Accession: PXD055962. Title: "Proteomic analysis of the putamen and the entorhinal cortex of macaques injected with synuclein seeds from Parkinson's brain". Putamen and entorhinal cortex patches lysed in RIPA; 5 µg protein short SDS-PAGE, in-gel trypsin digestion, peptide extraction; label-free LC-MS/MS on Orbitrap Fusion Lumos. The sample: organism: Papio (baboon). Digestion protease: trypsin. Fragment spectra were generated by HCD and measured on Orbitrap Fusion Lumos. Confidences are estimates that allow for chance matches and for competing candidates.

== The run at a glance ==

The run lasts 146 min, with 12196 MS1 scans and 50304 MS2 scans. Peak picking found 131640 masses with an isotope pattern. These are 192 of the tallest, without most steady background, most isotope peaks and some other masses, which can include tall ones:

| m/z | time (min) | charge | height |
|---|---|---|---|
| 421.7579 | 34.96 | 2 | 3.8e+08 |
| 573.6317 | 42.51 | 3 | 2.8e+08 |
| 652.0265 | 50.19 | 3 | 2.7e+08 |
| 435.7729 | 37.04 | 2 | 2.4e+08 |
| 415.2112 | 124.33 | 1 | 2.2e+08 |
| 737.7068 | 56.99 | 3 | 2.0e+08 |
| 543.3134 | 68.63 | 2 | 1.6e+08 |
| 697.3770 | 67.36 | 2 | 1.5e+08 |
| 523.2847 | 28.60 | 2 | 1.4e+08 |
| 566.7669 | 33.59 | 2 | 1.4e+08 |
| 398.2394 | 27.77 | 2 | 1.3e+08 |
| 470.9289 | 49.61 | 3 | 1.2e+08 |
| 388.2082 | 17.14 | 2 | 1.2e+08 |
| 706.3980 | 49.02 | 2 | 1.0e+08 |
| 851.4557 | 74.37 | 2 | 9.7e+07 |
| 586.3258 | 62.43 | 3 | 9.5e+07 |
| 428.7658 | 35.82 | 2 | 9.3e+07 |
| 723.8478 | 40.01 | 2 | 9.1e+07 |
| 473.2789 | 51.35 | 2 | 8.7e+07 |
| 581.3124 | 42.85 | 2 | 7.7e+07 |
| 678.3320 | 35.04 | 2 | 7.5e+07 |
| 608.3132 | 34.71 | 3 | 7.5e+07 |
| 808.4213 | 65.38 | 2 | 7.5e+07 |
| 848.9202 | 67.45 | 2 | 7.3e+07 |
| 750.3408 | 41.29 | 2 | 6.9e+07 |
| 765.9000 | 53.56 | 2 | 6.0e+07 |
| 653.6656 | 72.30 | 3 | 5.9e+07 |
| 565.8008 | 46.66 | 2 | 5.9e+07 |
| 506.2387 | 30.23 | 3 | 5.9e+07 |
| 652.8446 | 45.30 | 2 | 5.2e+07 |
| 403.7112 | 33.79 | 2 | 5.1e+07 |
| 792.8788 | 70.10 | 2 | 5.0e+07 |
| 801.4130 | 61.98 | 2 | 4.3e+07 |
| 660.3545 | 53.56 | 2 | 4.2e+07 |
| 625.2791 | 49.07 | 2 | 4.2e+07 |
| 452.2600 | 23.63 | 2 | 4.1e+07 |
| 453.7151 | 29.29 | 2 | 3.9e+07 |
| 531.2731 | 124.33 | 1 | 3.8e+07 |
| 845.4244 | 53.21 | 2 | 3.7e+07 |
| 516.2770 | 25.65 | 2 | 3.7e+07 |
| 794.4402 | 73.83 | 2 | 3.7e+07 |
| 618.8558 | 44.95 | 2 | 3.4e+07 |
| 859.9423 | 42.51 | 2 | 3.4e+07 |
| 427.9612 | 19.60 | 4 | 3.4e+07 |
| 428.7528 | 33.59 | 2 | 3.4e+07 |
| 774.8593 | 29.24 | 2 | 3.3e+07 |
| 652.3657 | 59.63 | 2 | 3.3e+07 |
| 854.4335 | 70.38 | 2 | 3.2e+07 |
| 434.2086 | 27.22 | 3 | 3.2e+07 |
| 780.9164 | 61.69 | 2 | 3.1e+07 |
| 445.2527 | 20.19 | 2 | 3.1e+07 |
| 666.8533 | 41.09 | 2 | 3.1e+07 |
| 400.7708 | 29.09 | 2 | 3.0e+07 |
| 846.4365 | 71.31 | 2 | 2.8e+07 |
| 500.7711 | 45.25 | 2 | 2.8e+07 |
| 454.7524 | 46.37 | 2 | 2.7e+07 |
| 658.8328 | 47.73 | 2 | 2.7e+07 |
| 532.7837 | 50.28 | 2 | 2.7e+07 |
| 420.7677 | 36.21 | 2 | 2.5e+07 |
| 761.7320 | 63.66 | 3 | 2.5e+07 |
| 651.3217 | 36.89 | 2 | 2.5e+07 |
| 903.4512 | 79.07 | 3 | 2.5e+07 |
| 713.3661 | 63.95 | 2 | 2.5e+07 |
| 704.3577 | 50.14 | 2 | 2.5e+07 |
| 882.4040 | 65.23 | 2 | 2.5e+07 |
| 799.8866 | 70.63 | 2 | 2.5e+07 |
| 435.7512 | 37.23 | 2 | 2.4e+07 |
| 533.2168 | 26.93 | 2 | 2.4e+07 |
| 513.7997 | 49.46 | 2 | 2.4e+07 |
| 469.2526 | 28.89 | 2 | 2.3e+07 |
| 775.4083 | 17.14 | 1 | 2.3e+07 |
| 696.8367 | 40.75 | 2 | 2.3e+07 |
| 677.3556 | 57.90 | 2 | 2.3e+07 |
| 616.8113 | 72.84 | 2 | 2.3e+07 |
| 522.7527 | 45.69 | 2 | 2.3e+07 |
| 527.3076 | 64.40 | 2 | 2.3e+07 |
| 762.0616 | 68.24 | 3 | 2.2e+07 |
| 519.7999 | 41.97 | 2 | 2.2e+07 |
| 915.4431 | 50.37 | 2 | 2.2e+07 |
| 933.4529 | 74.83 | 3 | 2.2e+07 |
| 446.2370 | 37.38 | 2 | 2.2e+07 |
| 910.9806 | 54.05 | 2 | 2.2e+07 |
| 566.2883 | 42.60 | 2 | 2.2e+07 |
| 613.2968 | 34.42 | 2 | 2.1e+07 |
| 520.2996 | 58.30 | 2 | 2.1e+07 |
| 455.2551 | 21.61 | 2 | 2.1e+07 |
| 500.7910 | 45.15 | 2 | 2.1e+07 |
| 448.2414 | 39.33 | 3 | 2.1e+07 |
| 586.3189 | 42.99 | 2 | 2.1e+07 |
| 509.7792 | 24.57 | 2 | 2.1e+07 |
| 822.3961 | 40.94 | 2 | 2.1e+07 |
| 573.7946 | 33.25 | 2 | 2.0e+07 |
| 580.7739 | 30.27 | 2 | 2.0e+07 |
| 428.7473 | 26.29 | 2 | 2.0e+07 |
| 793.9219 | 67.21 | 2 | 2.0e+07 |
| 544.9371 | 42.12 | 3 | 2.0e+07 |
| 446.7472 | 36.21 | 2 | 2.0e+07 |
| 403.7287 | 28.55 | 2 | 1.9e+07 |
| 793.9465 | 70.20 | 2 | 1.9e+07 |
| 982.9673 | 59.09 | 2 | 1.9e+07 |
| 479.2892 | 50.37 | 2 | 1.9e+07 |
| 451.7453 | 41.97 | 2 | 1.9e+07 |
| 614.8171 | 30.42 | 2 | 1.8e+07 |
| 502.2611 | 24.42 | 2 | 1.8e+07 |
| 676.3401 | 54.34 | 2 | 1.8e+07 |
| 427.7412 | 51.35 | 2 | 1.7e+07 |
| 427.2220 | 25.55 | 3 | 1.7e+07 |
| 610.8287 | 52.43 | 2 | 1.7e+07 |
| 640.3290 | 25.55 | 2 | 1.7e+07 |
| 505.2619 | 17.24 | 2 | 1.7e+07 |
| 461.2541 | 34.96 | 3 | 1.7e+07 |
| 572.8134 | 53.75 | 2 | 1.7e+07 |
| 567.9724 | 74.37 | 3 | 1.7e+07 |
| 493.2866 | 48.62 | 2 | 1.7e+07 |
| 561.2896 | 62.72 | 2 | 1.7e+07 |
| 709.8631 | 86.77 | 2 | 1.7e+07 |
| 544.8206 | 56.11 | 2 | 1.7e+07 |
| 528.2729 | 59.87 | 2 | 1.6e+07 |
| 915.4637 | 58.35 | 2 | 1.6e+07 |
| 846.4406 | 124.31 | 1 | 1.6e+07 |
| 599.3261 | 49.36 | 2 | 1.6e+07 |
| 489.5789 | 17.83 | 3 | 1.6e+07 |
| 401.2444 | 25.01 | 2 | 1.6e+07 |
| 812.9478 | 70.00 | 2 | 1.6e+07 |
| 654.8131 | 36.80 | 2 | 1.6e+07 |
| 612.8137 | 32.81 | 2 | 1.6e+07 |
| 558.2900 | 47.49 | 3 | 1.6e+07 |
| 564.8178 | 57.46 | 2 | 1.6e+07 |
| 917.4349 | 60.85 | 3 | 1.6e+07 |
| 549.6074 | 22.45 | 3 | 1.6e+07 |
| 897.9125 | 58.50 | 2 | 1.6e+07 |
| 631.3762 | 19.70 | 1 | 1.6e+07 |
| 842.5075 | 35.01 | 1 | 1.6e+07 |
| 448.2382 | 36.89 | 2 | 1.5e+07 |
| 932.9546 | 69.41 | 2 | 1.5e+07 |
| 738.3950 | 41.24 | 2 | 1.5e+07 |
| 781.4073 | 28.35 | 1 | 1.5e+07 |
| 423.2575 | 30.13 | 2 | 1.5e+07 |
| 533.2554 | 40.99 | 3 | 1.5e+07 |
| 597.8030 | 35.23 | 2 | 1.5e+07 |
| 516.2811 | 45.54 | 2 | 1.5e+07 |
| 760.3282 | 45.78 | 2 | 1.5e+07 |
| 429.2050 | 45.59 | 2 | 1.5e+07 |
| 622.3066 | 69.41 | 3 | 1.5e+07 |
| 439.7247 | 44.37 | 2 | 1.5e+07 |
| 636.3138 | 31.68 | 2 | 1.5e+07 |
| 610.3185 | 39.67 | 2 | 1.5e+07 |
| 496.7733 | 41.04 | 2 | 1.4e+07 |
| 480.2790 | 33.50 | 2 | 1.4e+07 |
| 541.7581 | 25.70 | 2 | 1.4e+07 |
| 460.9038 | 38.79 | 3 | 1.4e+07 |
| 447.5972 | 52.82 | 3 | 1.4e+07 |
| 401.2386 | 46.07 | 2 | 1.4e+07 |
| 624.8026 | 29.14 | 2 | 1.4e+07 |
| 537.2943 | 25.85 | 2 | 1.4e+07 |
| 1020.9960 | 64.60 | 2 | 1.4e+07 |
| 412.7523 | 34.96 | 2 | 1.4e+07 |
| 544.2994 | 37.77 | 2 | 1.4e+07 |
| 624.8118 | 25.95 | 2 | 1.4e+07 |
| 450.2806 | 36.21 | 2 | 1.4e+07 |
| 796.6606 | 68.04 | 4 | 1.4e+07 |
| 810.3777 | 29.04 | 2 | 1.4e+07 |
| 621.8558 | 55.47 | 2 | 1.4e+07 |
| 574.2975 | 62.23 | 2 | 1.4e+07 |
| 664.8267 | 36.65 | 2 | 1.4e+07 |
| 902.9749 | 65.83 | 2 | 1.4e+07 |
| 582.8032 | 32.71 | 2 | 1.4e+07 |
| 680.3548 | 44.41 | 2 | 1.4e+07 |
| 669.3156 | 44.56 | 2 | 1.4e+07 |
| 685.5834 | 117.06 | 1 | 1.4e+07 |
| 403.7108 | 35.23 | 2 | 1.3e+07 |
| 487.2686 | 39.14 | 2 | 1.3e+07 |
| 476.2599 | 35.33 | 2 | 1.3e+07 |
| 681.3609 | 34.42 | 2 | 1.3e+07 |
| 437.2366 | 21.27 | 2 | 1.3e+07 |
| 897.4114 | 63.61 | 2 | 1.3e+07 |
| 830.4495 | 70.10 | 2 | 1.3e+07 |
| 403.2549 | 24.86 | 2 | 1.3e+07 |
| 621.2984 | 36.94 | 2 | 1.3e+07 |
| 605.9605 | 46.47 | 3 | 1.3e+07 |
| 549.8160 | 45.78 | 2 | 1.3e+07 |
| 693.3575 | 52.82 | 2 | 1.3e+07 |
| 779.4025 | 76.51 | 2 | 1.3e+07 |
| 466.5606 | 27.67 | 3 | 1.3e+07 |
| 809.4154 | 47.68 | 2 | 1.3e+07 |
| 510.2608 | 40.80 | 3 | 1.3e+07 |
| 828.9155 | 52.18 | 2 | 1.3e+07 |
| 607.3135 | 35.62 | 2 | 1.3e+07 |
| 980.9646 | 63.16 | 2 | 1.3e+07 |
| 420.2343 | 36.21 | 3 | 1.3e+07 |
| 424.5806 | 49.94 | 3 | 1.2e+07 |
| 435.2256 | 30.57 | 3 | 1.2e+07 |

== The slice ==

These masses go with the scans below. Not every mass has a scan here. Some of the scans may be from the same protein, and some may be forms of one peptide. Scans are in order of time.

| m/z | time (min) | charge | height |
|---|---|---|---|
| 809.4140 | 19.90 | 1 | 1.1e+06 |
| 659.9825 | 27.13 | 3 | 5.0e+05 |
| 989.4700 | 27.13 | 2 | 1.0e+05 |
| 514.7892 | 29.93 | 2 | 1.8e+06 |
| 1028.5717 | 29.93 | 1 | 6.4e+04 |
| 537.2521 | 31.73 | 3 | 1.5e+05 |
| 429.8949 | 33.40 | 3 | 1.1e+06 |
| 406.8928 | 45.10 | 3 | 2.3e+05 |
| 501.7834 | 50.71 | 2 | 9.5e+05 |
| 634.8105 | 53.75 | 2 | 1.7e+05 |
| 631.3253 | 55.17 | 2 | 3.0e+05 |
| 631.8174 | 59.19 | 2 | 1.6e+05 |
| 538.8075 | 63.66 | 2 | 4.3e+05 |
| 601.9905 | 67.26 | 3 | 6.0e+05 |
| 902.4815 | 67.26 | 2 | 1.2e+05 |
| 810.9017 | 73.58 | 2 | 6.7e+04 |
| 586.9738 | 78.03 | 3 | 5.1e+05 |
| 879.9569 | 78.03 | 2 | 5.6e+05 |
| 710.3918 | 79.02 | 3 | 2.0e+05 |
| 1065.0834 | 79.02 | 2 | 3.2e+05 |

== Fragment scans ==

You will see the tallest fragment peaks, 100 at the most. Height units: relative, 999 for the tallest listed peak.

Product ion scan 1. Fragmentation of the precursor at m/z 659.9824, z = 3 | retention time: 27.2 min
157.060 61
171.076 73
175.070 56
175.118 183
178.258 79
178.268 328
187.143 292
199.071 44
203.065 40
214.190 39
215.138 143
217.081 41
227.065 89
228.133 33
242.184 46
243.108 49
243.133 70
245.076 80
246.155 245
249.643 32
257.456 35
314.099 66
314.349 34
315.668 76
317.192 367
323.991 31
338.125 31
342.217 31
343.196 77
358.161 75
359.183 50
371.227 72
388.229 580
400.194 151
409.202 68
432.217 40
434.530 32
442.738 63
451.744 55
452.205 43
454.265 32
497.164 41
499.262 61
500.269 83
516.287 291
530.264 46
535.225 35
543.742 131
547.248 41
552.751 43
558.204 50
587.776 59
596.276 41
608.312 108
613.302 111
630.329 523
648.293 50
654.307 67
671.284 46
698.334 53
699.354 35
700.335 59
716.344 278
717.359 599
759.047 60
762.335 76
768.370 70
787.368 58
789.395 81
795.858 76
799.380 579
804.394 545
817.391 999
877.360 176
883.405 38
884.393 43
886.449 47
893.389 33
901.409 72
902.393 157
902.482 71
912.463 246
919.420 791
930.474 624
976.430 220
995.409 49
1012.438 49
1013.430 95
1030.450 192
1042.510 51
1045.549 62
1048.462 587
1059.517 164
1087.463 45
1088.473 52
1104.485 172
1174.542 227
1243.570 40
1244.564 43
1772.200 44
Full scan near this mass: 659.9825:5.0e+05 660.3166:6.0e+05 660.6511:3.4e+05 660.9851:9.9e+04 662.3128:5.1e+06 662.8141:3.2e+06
Assignment: KIEESETIEDSSNQAAAR (99%)
Source protein: Oxidation resistance protein 1 (OXR1, A0A2I3N8P9, Papio anubis)
Ion assignments: int SS-18 157.060; int SS 175.070; y1 175.118; int ES-18 199.071; int DS 203.065; a2 214.190; int ES 217.081; int ED-18 227.065; b2 242.184; int NQ 243.108; int IE 243.133; int ED 245.076; y2 246.155; y6^2+ 315.668; y3 317.192; int IED 358.161; y7^2+ 359.183; b3 371.227; y4 388.229; b7-18^2+ 400.194; b7^2+ 409.202; y5-17 499.262; b4 500.269; y5 516.287; b9^2+ 530.264; b10^2+ 587.776; y6-17 613.302; y6 630.329; precursor-17^3+ 654.307; b6-18 698.334; y7-18 699.354; y7-17 700.335; b6 716.344; y7 717.359; y8-17 787.368; a7 789.395; b14^2+ 795.858; b7-18 799.380; y8 804.394; b7 817.391; y9-18 901.409; y9-17 902.393; a8 902.482; b8-18 912.463; y9 919.420; b8 930.474; y10-18 1030.450; y10 1048.462; b9 1059.517; b10 1174.542; b11-18 1243.570; b11-18 isotope 1244.564
Likely co-fragmented peptide: TIQVDNTDAEGR/2 at m/z 659.81, with b2 215.138; b3 343.196; y4 432.217; y5 547.248; y6 648.293; y7 762.335; y8 877.360; y9 976.430; y10 1104.485

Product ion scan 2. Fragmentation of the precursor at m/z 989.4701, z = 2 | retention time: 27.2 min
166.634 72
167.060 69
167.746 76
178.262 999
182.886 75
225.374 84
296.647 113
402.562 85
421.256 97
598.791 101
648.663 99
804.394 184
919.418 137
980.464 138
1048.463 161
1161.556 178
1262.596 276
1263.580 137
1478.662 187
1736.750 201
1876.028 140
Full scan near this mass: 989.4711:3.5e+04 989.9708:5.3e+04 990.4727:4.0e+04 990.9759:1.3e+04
Same neutral mass as scan 1, at another charge and at about the same time. Shared peaks include scan 1's y8, y9 and y10.
Assignment: KIEESETIEDSSNQAAAR (90%)
Source protein: Oxidation resistance protein 1 (OXR1, A0A2I3N8P9, Papio anubis)
Ion assignments: y8 804.394; y9 919.418; precursor-18^2+ 980.464; y10 1048.463; y11 1161.556; y12 1262.596; y14 1478.662; y16 1736.750

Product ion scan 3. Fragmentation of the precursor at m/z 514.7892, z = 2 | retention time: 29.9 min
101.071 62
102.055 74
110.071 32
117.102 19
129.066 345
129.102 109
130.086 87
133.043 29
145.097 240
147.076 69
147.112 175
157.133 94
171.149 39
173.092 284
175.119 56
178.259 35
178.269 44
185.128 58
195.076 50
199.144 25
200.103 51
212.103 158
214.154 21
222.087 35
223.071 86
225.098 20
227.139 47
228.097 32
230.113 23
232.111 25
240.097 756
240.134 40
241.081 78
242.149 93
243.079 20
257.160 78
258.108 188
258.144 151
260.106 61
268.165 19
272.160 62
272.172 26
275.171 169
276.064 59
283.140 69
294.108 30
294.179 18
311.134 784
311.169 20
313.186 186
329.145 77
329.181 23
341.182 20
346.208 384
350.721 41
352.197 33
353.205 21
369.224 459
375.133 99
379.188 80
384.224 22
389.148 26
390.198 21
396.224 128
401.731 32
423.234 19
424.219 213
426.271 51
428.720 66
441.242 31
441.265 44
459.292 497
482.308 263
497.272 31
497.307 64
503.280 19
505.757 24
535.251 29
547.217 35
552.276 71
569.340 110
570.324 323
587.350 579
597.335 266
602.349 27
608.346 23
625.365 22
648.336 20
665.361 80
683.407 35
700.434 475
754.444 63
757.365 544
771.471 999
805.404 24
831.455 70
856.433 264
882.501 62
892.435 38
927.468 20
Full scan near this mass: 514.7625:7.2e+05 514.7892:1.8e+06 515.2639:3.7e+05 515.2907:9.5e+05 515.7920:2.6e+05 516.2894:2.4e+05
Assignment: EQALQLAQK (99%)
Source protein: Succinate--CoA ligase [ADP-forming] subunit beta, mitochondrial (SUCLA2, A0A096NFT2, Papio anubis)
Ion assignments: imm. Q 101.071; a1 102.055; y1-18 129.102; y1-17 130.086; y1 147.112; int AL-28 157.133; int AL 185.128; int QA 200.103; int LQ-28 214.154; a2 230.113; b2-18 240.097; b2-17 241.081; int LQ 242.149; y2-18 257.160; b2 258.108; y2-17 258.144; y2 275.171; y5^2+ 294.179; b3-18 311.134; int QAL 313.186; b3 329.145; y3-17 329.181; y3 346.208; y6^2+ 350.721; b4-18 424.219; int ALQL 426.271; int QALQ 441.242; y4 459.292; b5-18 552.276; y5-17 570.324; y5 587.350; b6-18 665.361; y6-17 683.407; y6 700.434; y7-17 754.444; y7 771.471; y8-17 882.501
Likely co-fragmented peptide: TAVC[+57.0215]DIPPR/2 at m/z 514.76, with b2 173.092; y1 175.119; b3 272.160; y2 272.172; y3 369.224; y4 482.308; b5 547.217; y5 597.335; y6 757.365; y7 856.433; y8 927.468

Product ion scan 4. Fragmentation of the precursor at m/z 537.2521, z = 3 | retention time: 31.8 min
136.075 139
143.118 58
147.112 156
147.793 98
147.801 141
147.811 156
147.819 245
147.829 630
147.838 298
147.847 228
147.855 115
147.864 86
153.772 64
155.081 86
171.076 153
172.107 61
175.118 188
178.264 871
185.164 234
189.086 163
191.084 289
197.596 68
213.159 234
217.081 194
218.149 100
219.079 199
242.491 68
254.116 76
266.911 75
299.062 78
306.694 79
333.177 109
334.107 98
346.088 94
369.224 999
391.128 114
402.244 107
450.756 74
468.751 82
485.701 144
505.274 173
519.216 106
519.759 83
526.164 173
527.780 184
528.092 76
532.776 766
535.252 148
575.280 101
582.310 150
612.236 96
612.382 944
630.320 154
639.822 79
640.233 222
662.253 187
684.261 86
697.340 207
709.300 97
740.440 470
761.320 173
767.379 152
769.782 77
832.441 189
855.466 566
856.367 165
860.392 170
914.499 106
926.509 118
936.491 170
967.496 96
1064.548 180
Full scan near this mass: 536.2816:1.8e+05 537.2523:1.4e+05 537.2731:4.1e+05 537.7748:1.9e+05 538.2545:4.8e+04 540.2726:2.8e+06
Assignment: TDDDVPSLHSEPAAR (99%)
Source protein: Metabotropic glutamate receptor 5 (GRM5, A0A096MW30, Papio anubis)
Ion assignments: y1 175.118; a2 189.086; b2 217.081; y10^2+ 532.776; y11^2+ 582.310; y6 630.320; y12^2+ 639.822; y13^2+ 697.340; y7 767.379; y9 967.496; y10 1064.548
Likely co-fragmented peptide: M[+15.9949]ADGAPLAGVR/2 at m/z 537.27, with b2 219.079; b3 334.107; b4 391.128; y4 402.244; y6 612.382; y8 740.440; y9 855.466; y10 926.509

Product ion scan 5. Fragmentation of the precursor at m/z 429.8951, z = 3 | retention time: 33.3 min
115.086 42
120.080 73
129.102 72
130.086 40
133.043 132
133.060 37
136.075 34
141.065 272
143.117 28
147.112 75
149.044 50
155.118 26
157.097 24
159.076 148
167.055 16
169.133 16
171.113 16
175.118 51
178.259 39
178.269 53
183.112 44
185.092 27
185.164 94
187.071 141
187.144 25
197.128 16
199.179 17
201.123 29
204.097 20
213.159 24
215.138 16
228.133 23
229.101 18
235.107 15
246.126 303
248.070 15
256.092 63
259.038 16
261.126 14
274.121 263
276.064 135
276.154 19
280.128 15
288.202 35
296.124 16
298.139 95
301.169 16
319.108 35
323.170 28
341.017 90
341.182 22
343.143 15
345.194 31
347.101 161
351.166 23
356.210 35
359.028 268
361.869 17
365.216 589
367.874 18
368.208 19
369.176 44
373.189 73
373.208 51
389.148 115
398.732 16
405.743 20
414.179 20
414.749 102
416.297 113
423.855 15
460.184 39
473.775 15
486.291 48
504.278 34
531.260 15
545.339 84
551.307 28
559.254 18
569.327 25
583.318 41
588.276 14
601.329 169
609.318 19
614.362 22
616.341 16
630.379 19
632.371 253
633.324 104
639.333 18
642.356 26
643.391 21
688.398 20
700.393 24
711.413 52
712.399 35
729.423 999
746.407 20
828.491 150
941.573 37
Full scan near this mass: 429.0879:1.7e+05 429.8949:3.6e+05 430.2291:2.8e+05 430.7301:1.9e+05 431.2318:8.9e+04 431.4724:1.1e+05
Assignment: ADC[+57.0215]LVPSEIRK (99%)
Source protein: Septin (A0A2I3ND30, Papio anubis)
Ion assignments: y1-18 129.102; y1-17 130.086; imm. C(cam) 133.043; y1 147.112; int PS-28 157.097; a2 159.076; int VP-28 169.133; int PS 185.092; int LV-28 185.164; b2 187.071; int VP 197.128; int LV 213.159; int C[+57.0215]L-28 246.126; int DC[+57.0215]-28 248.070; int C[+57.0215]L 274.121; int DC[+57.0215] 276.064; a3 319.108; b3 347.101; y6-18^2+ 356.210; y6^2+ 365.216; y9^3+ 367.874; y9^3+ isotope 368.208; int C[+57.0215]LV 373.189; int DC[+57.0215]L 389.148; y7-18^2+ 405.743; y7^2+ 414.749; y3 416.297; b4 460.184; a5 531.260; y4 545.339; y9^2+ 551.307; b5 559.254; int PSEIR 583.318; y5-18 614.362; y5 632.371; y6-18 711.413; y6-17 712.399; y6 729.423; y7 828.491; y8 941.573
Likely co-fragmented peptide: GGIM[+15.9949]LPEK/2 at m/z 430.73, with b3 228.133; y2 276.154; y3 373.208; y4 486.291; y5 633.324; y6 746.407

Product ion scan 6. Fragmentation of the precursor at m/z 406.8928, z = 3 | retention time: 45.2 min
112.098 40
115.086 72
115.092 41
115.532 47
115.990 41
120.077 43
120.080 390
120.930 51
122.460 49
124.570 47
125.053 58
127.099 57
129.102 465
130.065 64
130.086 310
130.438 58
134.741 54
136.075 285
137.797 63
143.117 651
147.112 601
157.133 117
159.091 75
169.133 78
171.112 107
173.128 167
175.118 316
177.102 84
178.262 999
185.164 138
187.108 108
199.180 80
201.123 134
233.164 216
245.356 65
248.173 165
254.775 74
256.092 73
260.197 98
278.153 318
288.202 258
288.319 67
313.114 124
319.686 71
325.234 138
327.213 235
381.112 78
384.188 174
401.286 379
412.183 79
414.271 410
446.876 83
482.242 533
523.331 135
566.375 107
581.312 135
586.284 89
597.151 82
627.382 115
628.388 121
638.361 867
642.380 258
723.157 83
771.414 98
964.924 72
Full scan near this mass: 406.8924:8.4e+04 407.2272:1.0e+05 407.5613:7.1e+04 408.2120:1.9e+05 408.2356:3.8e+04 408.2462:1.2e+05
Assignment: [+57.0215]-LRPVDVGFMK (80%) or anything else (20%)
Source protein: Septin (A0A2I3ND30, Papio anubis), if the peptide is right
Ion assignments: imm. F 120.080; y1-18 129.102; y1-17 130.086; a1 143.117; y1 147.112; b1 171.112; y2 278.153; b5^2+ 319.686; b2 327.213; y4 482.242; b4 523.331; y5 581.312; b5 638.361

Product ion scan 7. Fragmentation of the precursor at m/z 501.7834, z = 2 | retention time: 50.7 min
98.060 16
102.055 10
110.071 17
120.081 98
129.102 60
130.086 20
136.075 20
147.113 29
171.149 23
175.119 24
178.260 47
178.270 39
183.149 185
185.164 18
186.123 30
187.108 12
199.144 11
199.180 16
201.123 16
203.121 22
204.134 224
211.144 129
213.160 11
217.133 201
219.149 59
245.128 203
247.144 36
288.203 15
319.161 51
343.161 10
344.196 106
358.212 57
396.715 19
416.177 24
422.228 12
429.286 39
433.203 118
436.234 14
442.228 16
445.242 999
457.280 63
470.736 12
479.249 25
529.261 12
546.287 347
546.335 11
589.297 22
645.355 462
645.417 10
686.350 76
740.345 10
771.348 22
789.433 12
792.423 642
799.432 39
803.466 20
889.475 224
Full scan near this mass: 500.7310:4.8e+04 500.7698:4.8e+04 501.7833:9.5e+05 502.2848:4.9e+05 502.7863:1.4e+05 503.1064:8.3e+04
Assignment: LPFVINDGK (99%)
Source protein: Neuronal pentraxin 1 (NPTX1, A0A8I5R531, Papio anubis)
Ion assignments: imm. F 120.081; y1-18 129.102; y1-17 130.086; y1 147.113; a2 183.149; int VI-28 185.164; y2-18 186.123; y2-17 187.108; y2 204.134; b2 211.144; int VI 213.160; int PF-28 217.133; int FV-28 219.149; int PF 245.128; int FV 247.144; y3 319.161; int IND 343.161; int PFV 344.196; b3 358.212; y7^2+ 396.715; y4-17 416.177; a4 429.286; y4 433.203; y8-18^2+ 436.234; int VIND 442.228; y8^2+ 445.242; b4 457.280; y5-17 529.261; y5 546.287; y6 645.355; int PFVIND 686.350; y7 792.423; b7 799.432; y8 889.475

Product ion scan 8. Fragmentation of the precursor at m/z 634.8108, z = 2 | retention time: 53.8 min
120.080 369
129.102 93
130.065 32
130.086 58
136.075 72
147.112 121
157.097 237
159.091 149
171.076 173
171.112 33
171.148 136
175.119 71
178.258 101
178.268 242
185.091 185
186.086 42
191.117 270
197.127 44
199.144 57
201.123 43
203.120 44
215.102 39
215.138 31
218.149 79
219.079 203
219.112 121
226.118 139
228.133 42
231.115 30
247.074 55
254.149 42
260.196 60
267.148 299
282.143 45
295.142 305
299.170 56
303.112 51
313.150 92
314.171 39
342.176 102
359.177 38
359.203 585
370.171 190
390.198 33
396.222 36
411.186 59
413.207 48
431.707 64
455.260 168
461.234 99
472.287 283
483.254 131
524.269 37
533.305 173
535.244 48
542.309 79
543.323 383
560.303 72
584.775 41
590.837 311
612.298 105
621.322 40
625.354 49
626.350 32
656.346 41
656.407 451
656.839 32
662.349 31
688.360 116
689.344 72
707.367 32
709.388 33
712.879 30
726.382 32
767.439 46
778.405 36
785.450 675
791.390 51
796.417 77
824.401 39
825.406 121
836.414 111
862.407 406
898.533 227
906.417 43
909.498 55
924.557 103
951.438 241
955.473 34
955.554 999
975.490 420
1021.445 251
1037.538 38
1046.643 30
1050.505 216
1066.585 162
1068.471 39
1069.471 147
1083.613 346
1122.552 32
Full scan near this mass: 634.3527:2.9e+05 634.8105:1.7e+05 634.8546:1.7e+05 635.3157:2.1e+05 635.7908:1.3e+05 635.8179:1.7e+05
Assignment: AFVDFNEGEIK (90%)
Source protein: Inositol polyphosphate 5-phosphatase OCRL (OCRL, A0A8I5R929, Papio anubis)
Ion assignments: imm. F 120.080; y1-18 129.102; y1-17 130.086; y1 147.112; a2 191.117; b2 219.112; y2 260.196; y6 689.344; y7 836.414; y8 951.438; y9 1050.505
Likely co-fragmented peptide: SPQGLELALPSR/2 at m/z 634.35, with y1 175.119; b2 185.091; b3 313.150; y3 359.203; b4 370.171; y4 472.287; b5 483.254; y5 543.323; b6 612.298; y6 656.407; y7 785.450; b8 796.417; y8 898.533; b9 909.498; y9 955.554; y10 1083.613

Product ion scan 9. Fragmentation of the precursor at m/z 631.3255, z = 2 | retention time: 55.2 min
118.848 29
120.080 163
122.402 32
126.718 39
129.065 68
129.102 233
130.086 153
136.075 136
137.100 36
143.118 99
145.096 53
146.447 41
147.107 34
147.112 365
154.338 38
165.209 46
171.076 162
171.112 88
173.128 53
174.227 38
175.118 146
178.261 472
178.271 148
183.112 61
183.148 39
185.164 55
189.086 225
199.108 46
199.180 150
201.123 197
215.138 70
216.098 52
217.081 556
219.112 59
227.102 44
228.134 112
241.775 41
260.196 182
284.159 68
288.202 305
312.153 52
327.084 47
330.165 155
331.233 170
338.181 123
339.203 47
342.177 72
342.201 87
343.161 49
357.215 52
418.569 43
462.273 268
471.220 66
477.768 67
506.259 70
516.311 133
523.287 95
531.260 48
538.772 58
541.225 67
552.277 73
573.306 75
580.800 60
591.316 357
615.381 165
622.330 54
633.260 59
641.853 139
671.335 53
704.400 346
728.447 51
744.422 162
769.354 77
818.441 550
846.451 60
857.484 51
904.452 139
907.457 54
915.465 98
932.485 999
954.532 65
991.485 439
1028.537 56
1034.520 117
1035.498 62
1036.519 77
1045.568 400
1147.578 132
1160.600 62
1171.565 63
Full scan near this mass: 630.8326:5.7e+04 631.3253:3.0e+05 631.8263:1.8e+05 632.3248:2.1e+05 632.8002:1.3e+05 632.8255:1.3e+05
Assignment: TDLNNLEMAIK (99%)
Source protein: Oxidation resistance protein 1 (OXR1, A0A2I3N8P9, Papio anubis)
Ion assignments: y1-18 129.102; y1-17 130.086; y1 147.112; a2 189.086; b2 217.081; int LN 228.134; y2 260.196; b3-18 312.153; b3 330.165; y3 331.233; int LNN 342.177; int DLN 343.161; y4 462.273; int NNLE 471.220; y9^2+ 523.287; b5-17 541.225; y5-18 573.306; y10^2+ 580.800; y5 591.316; b6 671.335; y6 704.400; y7 818.441; y8-17 915.465; y8 932.485; y9-17 1028.537; y9 1045.568; y10 1160.600

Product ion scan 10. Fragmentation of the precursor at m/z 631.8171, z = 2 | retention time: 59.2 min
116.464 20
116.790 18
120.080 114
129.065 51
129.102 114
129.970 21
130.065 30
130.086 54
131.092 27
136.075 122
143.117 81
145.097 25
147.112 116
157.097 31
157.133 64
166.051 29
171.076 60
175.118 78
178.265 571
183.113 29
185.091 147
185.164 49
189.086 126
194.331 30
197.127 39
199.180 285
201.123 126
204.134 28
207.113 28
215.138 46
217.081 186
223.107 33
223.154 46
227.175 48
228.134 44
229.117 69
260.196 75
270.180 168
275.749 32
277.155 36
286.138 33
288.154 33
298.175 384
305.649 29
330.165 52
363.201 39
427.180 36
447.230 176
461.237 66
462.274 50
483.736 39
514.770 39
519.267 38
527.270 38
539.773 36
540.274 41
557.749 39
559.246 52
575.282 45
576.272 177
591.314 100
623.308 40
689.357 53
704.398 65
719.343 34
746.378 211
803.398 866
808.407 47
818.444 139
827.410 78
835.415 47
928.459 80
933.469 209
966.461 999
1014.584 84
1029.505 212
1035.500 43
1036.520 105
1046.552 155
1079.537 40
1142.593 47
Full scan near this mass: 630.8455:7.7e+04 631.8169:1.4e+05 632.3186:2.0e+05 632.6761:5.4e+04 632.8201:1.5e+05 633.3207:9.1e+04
Compared with scan 9, this peptide measures about 0.98 Da heavier. Recurring here: scan 9's b2, b3, y1, y2, y4, y5, y6 and y7. Moved by the same mass: that scan's y8 to 933.469, y9 to 1046.552.
Assignment: TDLN[+0.9840]NLEMAIK (98%)
Source protein: Oxidation resistance protein 1 (OXR1, A0A2I3N8P9, Papio anubis)
Ion assignments: y1-18 129.102; y1-17 130.086; y1 147.112; a2 189.086; b2 217.081; y2 260.196; b3 330.165; b4-18 427.180; y4 462.274; y9-18^2+ 514.770; y5 591.314; precursor-17^2+ 623.308; y6 704.398; y7 818.444; y8 933.469; y9 1046.552

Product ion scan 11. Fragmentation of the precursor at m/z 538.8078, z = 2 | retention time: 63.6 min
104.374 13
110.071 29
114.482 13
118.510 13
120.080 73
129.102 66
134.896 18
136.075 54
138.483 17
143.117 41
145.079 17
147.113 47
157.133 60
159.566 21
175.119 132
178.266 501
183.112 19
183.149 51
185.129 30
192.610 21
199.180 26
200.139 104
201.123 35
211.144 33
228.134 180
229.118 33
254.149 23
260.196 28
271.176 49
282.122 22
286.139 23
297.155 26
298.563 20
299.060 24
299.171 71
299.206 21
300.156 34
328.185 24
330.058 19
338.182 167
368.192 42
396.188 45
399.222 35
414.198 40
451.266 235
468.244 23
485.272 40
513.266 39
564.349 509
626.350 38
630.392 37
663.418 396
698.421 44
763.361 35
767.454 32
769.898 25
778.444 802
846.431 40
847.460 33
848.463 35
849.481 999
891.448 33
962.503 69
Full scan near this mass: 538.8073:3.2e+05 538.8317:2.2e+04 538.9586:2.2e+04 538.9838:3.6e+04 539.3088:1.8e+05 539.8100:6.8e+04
Assignment: GGIADVLLYR (99%)
Source protein: Cytochrome c oxidase subunit 7A2, mitochondrial (A0A8I5R2I8, Papio anubis)
Ion assignments: imm. Y 136.075; int IA-28 157.133; y1 175.119; int IA 185.129; a3 200.139; b3 228.134; a4 271.176; int ADV 286.139; b4 299.171; int IAD 300.156; int DVL 328.185; y2 338.182; b5-18 396.188; int IADV 399.222; b5 414.198; y3 451.266; a6 485.272; b6 513.266; y4 564.349; b7 626.350; y5 663.418; y6 778.444; y7 849.481

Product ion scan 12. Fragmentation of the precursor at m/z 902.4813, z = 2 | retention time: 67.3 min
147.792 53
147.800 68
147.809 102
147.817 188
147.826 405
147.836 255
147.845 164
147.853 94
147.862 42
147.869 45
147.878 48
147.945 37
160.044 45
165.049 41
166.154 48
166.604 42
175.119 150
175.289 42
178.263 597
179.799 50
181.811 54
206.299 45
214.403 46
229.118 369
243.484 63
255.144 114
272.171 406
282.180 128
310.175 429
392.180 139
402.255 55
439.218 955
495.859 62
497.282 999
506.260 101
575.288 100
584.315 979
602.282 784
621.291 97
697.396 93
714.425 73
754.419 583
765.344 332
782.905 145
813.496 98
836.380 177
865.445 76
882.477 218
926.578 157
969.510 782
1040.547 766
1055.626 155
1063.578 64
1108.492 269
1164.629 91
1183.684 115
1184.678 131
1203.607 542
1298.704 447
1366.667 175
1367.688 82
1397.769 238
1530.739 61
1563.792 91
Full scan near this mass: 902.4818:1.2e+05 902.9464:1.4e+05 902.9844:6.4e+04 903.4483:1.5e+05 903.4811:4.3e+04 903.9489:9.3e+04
Assignment: DYKVDQEIVNIIQAR (99%)
Source protein: NADH dehydrogenase [ubiquinone] 1 beta subcomplex subunit 10 (NDUFB10, A0A096NKY8, Papio anubis)
Ion assignments: y1 175.119; b4 506.260; b5 621.291; y6-17 697.396; y6 714.425; y7 813.496; y8 926.578; y9 1055.626; y10 1183.684; y10 isotope 1184.678; y11 1298.704; y12 1397.769

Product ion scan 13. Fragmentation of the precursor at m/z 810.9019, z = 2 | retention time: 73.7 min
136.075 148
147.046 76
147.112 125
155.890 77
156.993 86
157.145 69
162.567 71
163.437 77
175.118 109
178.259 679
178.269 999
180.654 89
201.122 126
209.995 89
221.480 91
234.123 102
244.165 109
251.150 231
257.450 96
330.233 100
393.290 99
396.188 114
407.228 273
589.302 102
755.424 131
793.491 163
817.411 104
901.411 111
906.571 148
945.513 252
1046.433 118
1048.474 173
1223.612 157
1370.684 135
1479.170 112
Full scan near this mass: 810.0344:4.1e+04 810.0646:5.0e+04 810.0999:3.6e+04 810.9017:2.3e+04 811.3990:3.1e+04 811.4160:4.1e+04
Assignment: ISATSIFFESMPYK (90%)
Source protein: Serine hydroxymethyltransferase (SHMT2, A0A096MNU0, Papio anubis)
Ion assignments: imm. Y 136.075; y1 147.112; b2 201.122; a3 244.165; y3 407.228; y7 901.411; y8 1048.474

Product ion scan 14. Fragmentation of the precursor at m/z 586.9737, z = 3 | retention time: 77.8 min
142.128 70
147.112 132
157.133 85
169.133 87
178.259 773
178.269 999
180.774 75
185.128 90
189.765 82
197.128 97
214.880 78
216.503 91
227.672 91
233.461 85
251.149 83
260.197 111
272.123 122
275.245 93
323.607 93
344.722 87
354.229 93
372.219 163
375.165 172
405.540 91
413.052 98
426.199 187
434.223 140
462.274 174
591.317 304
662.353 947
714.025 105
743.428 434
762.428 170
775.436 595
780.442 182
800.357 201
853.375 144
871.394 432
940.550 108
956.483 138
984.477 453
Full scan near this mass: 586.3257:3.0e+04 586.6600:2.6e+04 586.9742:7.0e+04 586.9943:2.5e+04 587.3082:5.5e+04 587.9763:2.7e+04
Assignment: GPGYPQAEALLAEAMLK (99%)
Source protein: SH3 domain containing GRB2 like 2, endophilin A1 (SH3GL2, A0A2I3MK86, Papio anubis)
Ion assignments: y1 147.112; int AL-28 157.133; int AL 185.128; y2 260.197; int AEA 272.123; b4 375.165; int PQAE 426.199; y4 462.274; y5 591.317; y6 662.353; y7 775.436; b8 800.357; b9-18 853.375; b9 871.394; a10 956.483; b10 984.477

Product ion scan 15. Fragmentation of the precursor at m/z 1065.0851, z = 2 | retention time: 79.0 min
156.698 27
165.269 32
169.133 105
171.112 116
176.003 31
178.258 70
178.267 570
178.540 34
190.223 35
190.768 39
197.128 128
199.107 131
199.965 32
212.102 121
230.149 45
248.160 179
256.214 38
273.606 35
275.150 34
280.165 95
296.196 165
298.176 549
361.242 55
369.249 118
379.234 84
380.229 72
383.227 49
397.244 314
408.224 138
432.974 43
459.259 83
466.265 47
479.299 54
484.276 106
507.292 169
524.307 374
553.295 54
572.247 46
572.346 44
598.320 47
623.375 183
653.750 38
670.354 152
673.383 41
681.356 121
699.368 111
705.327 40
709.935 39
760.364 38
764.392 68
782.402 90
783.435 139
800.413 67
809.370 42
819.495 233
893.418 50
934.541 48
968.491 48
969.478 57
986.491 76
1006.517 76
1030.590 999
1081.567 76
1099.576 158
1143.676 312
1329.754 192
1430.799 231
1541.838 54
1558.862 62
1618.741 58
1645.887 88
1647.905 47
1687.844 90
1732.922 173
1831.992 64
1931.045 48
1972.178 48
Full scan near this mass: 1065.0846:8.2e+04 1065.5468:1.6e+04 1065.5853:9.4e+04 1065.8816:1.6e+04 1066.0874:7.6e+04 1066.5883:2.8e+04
Assignment: TPVVSSQTWLPNPVVYITK (99%)
Source protein: NADH dehydrogenase [ubiquinone] 1 beta subcomplex subunit 10 (NDUFB10, A0A096NKY8, Papio anubis)
Ion assignments: int PV-28 169.133; a2 171.112; int PV 197.128; b2 199.107; int PN 212.102; y2-18 230.149; y2 248.160; b3-18 280.165; int PVV 296.196; b3 298.176; y3 361.242; a4 369.249; b4-18 379.234; int PVVS 383.227; b4 397.244; int PNPV 408.224; int PVVY 459.259; b5-18 466.265; b5 484.276; int PNPVV 507.292; y4 524.307; b6-18 553.295; y10^2+ 572.346; int PVVSSQ 598.320; y5 623.375; int PNPVVY 670.354; b7-18 681.356; b7 699.368; b8-18 782.402; b8 800.413; y7 819.495; b9 986.491; y9 1030.590; b10-18 1081.567; b10 1099.576; y10 1143.676; y11 1329.754; y12 1430.799; y13-17 1541.838; y13 1558.862; y14 1645.887; y15 1732.922; y16 1831.992; y17 1931.045

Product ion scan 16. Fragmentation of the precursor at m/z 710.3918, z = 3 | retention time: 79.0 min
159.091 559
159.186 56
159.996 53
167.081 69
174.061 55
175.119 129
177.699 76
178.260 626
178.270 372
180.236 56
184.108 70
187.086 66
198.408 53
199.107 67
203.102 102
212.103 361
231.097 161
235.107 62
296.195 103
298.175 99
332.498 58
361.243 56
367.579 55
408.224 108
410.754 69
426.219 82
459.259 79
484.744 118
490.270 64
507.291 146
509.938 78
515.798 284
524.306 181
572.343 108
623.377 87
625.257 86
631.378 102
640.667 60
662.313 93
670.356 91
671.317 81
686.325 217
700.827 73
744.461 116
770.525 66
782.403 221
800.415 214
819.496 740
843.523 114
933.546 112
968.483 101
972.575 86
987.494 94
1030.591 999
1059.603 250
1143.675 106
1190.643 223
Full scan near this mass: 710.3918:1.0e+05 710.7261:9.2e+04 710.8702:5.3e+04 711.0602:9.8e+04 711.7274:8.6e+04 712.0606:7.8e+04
The same neutral mass as scan 15, in a different charge state and at about the same time. The peaks in common include that scan's b8, y3, y4, y5, y7, y9, y10 and y10^2+.
Assignment: TPVVSSQTWLPNPVVYITK (99%)
Source protein: NADH dehydrogenase [ubiquinone] 1 beta subcomplex subunit 10 (NDUFB10, A0A096NKY8, Papio anubis)
Ion assignments: imm. W 159.091; int PN-28 184.108; b2 199.107; int PN 212.103; int PVV 296.195; b3 298.175; y3 361.243; int PNPV 408.224; int PVVY 459.259; int PNPVV 507.291; y9^2+ 515.798; y4 524.306; y10^2+ 572.343; y5 623.377; int PNPVVY 670.356; b8-18 782.403; b8 800.415; y7 819.496; y8 933.546; b9-18 968.483; y9 1030.591; y10 1143.675

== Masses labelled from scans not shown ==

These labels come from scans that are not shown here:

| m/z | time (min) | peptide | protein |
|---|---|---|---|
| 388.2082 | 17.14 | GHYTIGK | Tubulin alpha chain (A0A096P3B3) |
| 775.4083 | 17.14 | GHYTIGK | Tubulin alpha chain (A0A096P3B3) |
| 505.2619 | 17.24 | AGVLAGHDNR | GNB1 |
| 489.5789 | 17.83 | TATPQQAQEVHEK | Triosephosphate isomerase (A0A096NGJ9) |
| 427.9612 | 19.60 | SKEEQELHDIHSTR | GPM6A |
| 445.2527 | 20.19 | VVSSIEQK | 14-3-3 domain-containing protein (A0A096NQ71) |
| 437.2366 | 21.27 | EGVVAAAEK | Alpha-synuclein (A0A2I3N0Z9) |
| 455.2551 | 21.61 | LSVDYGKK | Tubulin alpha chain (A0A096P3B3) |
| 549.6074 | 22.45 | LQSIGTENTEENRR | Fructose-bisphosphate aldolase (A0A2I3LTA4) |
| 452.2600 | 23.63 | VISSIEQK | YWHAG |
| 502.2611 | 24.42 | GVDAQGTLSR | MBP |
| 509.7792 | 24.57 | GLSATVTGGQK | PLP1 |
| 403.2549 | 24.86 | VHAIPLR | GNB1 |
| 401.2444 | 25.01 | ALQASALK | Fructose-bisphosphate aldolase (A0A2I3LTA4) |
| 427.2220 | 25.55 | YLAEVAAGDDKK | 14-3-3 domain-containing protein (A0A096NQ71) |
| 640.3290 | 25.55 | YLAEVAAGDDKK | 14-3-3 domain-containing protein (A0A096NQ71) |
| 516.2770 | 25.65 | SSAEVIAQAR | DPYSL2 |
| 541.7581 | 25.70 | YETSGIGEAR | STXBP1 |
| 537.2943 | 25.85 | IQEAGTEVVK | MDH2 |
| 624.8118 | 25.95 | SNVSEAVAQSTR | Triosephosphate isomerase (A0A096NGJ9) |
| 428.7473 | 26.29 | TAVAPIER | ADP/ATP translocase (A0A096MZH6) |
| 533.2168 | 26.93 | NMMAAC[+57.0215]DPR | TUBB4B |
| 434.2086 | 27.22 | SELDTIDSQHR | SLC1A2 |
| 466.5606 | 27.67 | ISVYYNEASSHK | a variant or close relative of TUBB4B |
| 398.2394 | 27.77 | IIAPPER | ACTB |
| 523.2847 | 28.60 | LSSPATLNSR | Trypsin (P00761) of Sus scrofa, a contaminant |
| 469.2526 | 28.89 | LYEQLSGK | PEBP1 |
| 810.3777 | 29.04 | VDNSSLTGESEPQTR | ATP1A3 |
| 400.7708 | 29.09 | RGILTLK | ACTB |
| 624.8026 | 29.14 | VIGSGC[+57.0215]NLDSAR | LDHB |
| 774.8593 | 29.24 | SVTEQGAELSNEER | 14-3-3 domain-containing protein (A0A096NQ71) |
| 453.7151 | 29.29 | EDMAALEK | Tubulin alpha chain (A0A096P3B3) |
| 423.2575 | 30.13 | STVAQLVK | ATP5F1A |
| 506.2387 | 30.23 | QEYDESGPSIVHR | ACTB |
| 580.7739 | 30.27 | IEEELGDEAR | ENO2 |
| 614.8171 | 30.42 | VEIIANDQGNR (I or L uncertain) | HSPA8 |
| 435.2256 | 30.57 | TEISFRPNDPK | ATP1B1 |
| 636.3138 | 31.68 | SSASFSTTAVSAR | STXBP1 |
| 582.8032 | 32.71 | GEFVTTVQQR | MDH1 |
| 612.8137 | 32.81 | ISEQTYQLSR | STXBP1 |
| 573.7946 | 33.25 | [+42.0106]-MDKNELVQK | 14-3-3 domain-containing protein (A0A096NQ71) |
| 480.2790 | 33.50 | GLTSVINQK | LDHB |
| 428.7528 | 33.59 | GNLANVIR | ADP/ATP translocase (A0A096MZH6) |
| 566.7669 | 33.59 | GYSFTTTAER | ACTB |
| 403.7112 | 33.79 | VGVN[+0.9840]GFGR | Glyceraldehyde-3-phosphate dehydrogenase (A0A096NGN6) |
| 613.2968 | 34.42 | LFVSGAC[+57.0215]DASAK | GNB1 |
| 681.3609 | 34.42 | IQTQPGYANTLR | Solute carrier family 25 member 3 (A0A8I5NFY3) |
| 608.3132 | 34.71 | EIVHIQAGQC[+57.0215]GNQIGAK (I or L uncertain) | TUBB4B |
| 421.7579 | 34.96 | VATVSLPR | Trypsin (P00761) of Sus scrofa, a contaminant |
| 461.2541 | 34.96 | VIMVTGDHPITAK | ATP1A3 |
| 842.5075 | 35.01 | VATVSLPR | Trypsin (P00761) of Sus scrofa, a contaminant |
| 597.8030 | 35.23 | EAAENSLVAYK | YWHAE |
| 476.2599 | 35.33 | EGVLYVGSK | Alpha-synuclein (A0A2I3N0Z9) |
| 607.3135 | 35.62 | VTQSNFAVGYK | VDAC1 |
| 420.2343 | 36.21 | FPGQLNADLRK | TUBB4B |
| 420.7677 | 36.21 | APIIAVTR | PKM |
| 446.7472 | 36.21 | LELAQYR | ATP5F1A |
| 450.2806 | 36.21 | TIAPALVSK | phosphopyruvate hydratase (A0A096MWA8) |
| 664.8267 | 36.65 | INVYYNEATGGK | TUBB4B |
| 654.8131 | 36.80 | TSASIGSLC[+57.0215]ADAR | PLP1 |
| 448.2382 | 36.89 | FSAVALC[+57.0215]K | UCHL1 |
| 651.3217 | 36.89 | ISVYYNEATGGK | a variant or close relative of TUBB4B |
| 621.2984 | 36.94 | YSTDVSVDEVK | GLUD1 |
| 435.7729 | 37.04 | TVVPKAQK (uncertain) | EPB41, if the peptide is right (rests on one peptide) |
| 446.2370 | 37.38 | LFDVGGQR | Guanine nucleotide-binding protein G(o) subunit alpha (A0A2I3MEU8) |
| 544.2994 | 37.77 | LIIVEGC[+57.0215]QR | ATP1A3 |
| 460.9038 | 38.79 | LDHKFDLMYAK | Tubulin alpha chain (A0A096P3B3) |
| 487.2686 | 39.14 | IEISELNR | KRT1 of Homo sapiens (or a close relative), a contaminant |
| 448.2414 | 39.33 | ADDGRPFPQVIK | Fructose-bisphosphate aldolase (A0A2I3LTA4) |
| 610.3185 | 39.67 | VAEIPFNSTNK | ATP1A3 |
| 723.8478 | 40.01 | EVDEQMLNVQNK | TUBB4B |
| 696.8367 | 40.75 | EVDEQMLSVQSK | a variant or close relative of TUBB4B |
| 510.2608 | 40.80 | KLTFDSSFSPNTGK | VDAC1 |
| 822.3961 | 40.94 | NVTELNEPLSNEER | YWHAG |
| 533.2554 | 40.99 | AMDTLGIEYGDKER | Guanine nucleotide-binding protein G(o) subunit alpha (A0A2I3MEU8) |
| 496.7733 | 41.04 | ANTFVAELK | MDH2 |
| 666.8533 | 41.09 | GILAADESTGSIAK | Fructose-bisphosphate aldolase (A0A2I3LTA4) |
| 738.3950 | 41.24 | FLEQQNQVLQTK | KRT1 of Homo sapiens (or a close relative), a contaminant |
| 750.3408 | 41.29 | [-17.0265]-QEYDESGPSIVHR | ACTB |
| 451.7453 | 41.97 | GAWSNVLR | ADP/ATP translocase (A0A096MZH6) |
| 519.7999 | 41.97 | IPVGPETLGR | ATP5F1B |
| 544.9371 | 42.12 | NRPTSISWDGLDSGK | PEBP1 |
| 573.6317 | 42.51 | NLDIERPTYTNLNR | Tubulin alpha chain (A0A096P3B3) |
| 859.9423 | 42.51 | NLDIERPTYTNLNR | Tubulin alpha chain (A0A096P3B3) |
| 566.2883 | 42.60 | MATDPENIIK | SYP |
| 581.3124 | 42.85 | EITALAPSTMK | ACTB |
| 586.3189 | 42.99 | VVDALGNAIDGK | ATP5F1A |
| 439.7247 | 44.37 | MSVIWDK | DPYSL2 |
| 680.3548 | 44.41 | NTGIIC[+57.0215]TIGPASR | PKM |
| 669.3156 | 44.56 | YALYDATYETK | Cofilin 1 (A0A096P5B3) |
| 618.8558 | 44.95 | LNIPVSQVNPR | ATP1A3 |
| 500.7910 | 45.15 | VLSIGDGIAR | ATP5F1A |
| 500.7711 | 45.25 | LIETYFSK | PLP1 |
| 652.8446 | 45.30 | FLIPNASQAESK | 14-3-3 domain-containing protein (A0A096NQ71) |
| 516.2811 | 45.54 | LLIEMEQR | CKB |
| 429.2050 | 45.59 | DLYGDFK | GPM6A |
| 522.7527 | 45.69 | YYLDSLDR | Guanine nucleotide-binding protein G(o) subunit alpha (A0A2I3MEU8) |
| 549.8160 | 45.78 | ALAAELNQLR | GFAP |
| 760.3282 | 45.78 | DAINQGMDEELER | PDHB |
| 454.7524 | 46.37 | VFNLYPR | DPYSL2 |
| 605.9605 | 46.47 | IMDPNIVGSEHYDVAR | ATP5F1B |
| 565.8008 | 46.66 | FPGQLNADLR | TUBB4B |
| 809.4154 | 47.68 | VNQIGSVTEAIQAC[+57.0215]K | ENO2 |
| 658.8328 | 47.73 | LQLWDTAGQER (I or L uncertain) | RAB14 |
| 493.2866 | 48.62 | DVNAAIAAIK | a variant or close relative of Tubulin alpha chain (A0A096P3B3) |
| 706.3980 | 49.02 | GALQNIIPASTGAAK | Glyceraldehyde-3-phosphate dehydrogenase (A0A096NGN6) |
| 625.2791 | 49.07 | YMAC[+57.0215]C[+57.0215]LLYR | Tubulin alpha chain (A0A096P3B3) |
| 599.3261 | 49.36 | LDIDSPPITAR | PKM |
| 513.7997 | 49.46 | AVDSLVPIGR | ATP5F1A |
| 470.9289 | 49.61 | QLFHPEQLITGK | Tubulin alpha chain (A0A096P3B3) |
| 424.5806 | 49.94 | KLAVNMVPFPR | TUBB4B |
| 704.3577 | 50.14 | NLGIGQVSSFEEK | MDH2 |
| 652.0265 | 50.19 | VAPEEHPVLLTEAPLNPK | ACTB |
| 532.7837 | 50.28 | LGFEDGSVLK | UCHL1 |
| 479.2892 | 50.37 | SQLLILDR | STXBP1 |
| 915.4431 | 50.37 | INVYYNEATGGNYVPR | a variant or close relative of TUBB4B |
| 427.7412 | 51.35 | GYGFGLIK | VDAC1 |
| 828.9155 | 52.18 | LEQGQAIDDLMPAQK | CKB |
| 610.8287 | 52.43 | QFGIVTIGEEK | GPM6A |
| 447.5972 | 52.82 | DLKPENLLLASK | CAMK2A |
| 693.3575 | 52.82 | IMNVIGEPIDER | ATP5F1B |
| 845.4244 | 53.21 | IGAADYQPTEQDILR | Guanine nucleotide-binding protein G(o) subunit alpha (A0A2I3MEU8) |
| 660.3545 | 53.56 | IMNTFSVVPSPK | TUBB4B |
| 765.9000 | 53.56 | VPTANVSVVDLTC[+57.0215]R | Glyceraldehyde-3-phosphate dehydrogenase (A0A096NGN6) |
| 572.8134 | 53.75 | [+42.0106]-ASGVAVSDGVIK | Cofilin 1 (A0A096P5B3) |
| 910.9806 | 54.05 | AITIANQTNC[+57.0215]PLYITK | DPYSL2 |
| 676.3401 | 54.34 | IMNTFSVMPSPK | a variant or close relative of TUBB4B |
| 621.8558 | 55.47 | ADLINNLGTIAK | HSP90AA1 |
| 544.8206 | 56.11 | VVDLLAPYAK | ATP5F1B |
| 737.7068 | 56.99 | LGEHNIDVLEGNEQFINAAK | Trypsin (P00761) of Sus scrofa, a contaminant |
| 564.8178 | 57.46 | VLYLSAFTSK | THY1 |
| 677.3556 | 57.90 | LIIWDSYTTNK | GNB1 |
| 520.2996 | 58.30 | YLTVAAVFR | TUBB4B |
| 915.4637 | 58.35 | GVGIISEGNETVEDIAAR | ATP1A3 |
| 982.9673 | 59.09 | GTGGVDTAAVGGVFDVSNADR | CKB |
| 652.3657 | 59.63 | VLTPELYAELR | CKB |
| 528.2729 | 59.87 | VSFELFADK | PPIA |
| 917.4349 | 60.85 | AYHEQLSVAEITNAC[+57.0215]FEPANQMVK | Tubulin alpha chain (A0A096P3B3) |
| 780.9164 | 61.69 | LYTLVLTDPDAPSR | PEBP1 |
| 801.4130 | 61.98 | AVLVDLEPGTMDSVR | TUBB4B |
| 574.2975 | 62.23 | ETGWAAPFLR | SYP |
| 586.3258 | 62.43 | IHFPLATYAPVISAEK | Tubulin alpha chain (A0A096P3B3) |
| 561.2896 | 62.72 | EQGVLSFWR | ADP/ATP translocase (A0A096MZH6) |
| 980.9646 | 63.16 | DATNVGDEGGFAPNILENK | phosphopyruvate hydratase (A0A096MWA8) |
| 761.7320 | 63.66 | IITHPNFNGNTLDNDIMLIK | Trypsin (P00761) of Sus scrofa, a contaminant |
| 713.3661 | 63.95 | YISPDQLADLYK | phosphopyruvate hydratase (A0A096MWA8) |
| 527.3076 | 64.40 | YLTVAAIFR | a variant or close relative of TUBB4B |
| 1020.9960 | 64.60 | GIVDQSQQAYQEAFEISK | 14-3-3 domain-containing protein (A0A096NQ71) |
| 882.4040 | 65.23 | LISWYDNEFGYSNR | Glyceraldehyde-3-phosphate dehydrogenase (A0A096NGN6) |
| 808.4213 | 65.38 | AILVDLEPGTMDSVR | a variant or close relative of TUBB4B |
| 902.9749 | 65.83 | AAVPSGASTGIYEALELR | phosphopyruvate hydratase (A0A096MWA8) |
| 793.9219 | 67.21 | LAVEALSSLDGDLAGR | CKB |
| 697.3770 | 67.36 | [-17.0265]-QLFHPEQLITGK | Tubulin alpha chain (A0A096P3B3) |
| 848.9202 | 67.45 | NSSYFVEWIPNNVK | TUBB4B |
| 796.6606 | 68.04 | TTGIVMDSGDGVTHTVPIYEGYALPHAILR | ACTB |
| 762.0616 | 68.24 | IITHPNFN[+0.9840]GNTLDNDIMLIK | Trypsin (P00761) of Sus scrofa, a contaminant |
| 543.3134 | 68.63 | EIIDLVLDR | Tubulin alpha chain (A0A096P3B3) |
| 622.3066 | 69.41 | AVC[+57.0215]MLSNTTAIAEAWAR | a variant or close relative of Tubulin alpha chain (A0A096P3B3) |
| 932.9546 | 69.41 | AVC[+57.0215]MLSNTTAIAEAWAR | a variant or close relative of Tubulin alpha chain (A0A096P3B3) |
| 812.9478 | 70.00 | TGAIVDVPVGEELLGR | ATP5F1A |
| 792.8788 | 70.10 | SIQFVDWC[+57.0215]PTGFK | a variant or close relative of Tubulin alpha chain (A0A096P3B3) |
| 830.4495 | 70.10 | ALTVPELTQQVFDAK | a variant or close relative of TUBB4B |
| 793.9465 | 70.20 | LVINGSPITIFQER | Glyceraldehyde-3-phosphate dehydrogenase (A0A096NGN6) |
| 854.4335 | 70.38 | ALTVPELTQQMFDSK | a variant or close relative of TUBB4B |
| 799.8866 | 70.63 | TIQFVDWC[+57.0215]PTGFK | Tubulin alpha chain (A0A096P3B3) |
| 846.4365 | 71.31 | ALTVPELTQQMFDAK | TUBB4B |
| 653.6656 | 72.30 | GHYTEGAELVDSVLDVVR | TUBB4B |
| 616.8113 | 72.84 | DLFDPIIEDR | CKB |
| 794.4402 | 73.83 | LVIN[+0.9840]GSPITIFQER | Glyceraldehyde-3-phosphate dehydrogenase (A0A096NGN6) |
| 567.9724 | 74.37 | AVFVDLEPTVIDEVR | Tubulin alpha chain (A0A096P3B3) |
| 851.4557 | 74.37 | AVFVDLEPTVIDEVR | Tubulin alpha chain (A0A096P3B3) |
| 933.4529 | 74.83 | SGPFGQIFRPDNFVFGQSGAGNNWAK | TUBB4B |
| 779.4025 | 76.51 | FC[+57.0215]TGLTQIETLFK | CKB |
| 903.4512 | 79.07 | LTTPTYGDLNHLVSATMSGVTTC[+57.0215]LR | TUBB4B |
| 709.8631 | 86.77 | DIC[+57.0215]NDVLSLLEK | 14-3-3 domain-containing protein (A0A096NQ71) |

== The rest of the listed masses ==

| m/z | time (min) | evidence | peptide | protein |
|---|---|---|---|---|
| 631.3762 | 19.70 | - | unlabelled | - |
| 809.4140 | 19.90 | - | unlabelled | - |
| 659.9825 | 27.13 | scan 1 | KIEESETIEDSSNQAAAR | OXR1 |
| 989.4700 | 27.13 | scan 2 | KIEESETIEDSSNQAAAR | OXR1 |
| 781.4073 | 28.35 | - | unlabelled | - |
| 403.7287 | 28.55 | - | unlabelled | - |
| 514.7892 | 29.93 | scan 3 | EQALQLAQK | SUCLA2 |
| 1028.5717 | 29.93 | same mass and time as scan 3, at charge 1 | EQALQLAQK | SUCLA2 |
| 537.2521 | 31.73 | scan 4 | TDDDVPSLHSEPAAR | GRM5 |
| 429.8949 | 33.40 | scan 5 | ADC[+57.0215]LVPSEIRK | Septin (A0A2I3ND30) |
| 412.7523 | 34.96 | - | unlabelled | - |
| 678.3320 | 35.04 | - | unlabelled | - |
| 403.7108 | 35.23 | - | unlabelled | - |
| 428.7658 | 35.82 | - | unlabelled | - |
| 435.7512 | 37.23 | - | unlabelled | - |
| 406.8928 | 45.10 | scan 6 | [+57.0215]-LRPVDVGFMK (uncertain) | Septin (A0A2I3ND30), if the peptide is right |
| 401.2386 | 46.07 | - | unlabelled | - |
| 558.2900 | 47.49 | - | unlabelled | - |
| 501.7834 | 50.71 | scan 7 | LPFVINDGK | NPTX1 |
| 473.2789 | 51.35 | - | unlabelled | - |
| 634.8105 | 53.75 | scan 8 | AFVDFNEGEIK | OCRL |
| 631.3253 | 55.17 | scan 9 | TDLNNLEMAIK | OXR1 |
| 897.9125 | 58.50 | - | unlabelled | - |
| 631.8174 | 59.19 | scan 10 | TDLN[+0.9840]NLEMAIK | OXR1 |
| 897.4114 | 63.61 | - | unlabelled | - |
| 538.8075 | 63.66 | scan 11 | GGIADVLLYR | Cytochrome c oxidase subunit 7A2, mitochondrial (A0A8I5R2I8) |
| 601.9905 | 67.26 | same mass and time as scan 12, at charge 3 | DYKVDQEIVNIIQAR | NDUFB10 |
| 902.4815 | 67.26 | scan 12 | DYKVDQEIVNIIQAR | NDUFB10 |
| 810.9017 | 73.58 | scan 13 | ISATSIFFESMPYK | SHMT2 |
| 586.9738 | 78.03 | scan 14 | GPGYPQAEALLAEAMLK | SH3GL2 |
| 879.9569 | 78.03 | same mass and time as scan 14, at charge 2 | GPGYPQAEALLAEAMLK | SH3GL2 |
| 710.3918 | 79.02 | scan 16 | TPVVSSQTWLPNPVVYITK | NDUFB10 |
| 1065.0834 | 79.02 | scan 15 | TPVVSSQTWLPNPVVYITK | NDUFB10 |
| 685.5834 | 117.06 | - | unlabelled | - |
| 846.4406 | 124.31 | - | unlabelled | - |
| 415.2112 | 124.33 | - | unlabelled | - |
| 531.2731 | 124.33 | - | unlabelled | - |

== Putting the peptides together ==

- Scans 1, 2, 9 and 10: 2 peptides of Oxidation resistance protein 1 (OXR1, A0A2I3N8P9, Papio anubis). These scans cover residues 412-422 and 632-649 of its 873 residues.
- Scans 12, 15 and 16: 2 peptides of NADH dehydrogenase [ubiquinone] 1 beta subcomplex subunit 10 (NDUFB10, A0A096NKY8, Papio anubis). These scans cover residues 17-35 and 95-109 of its 178 residues.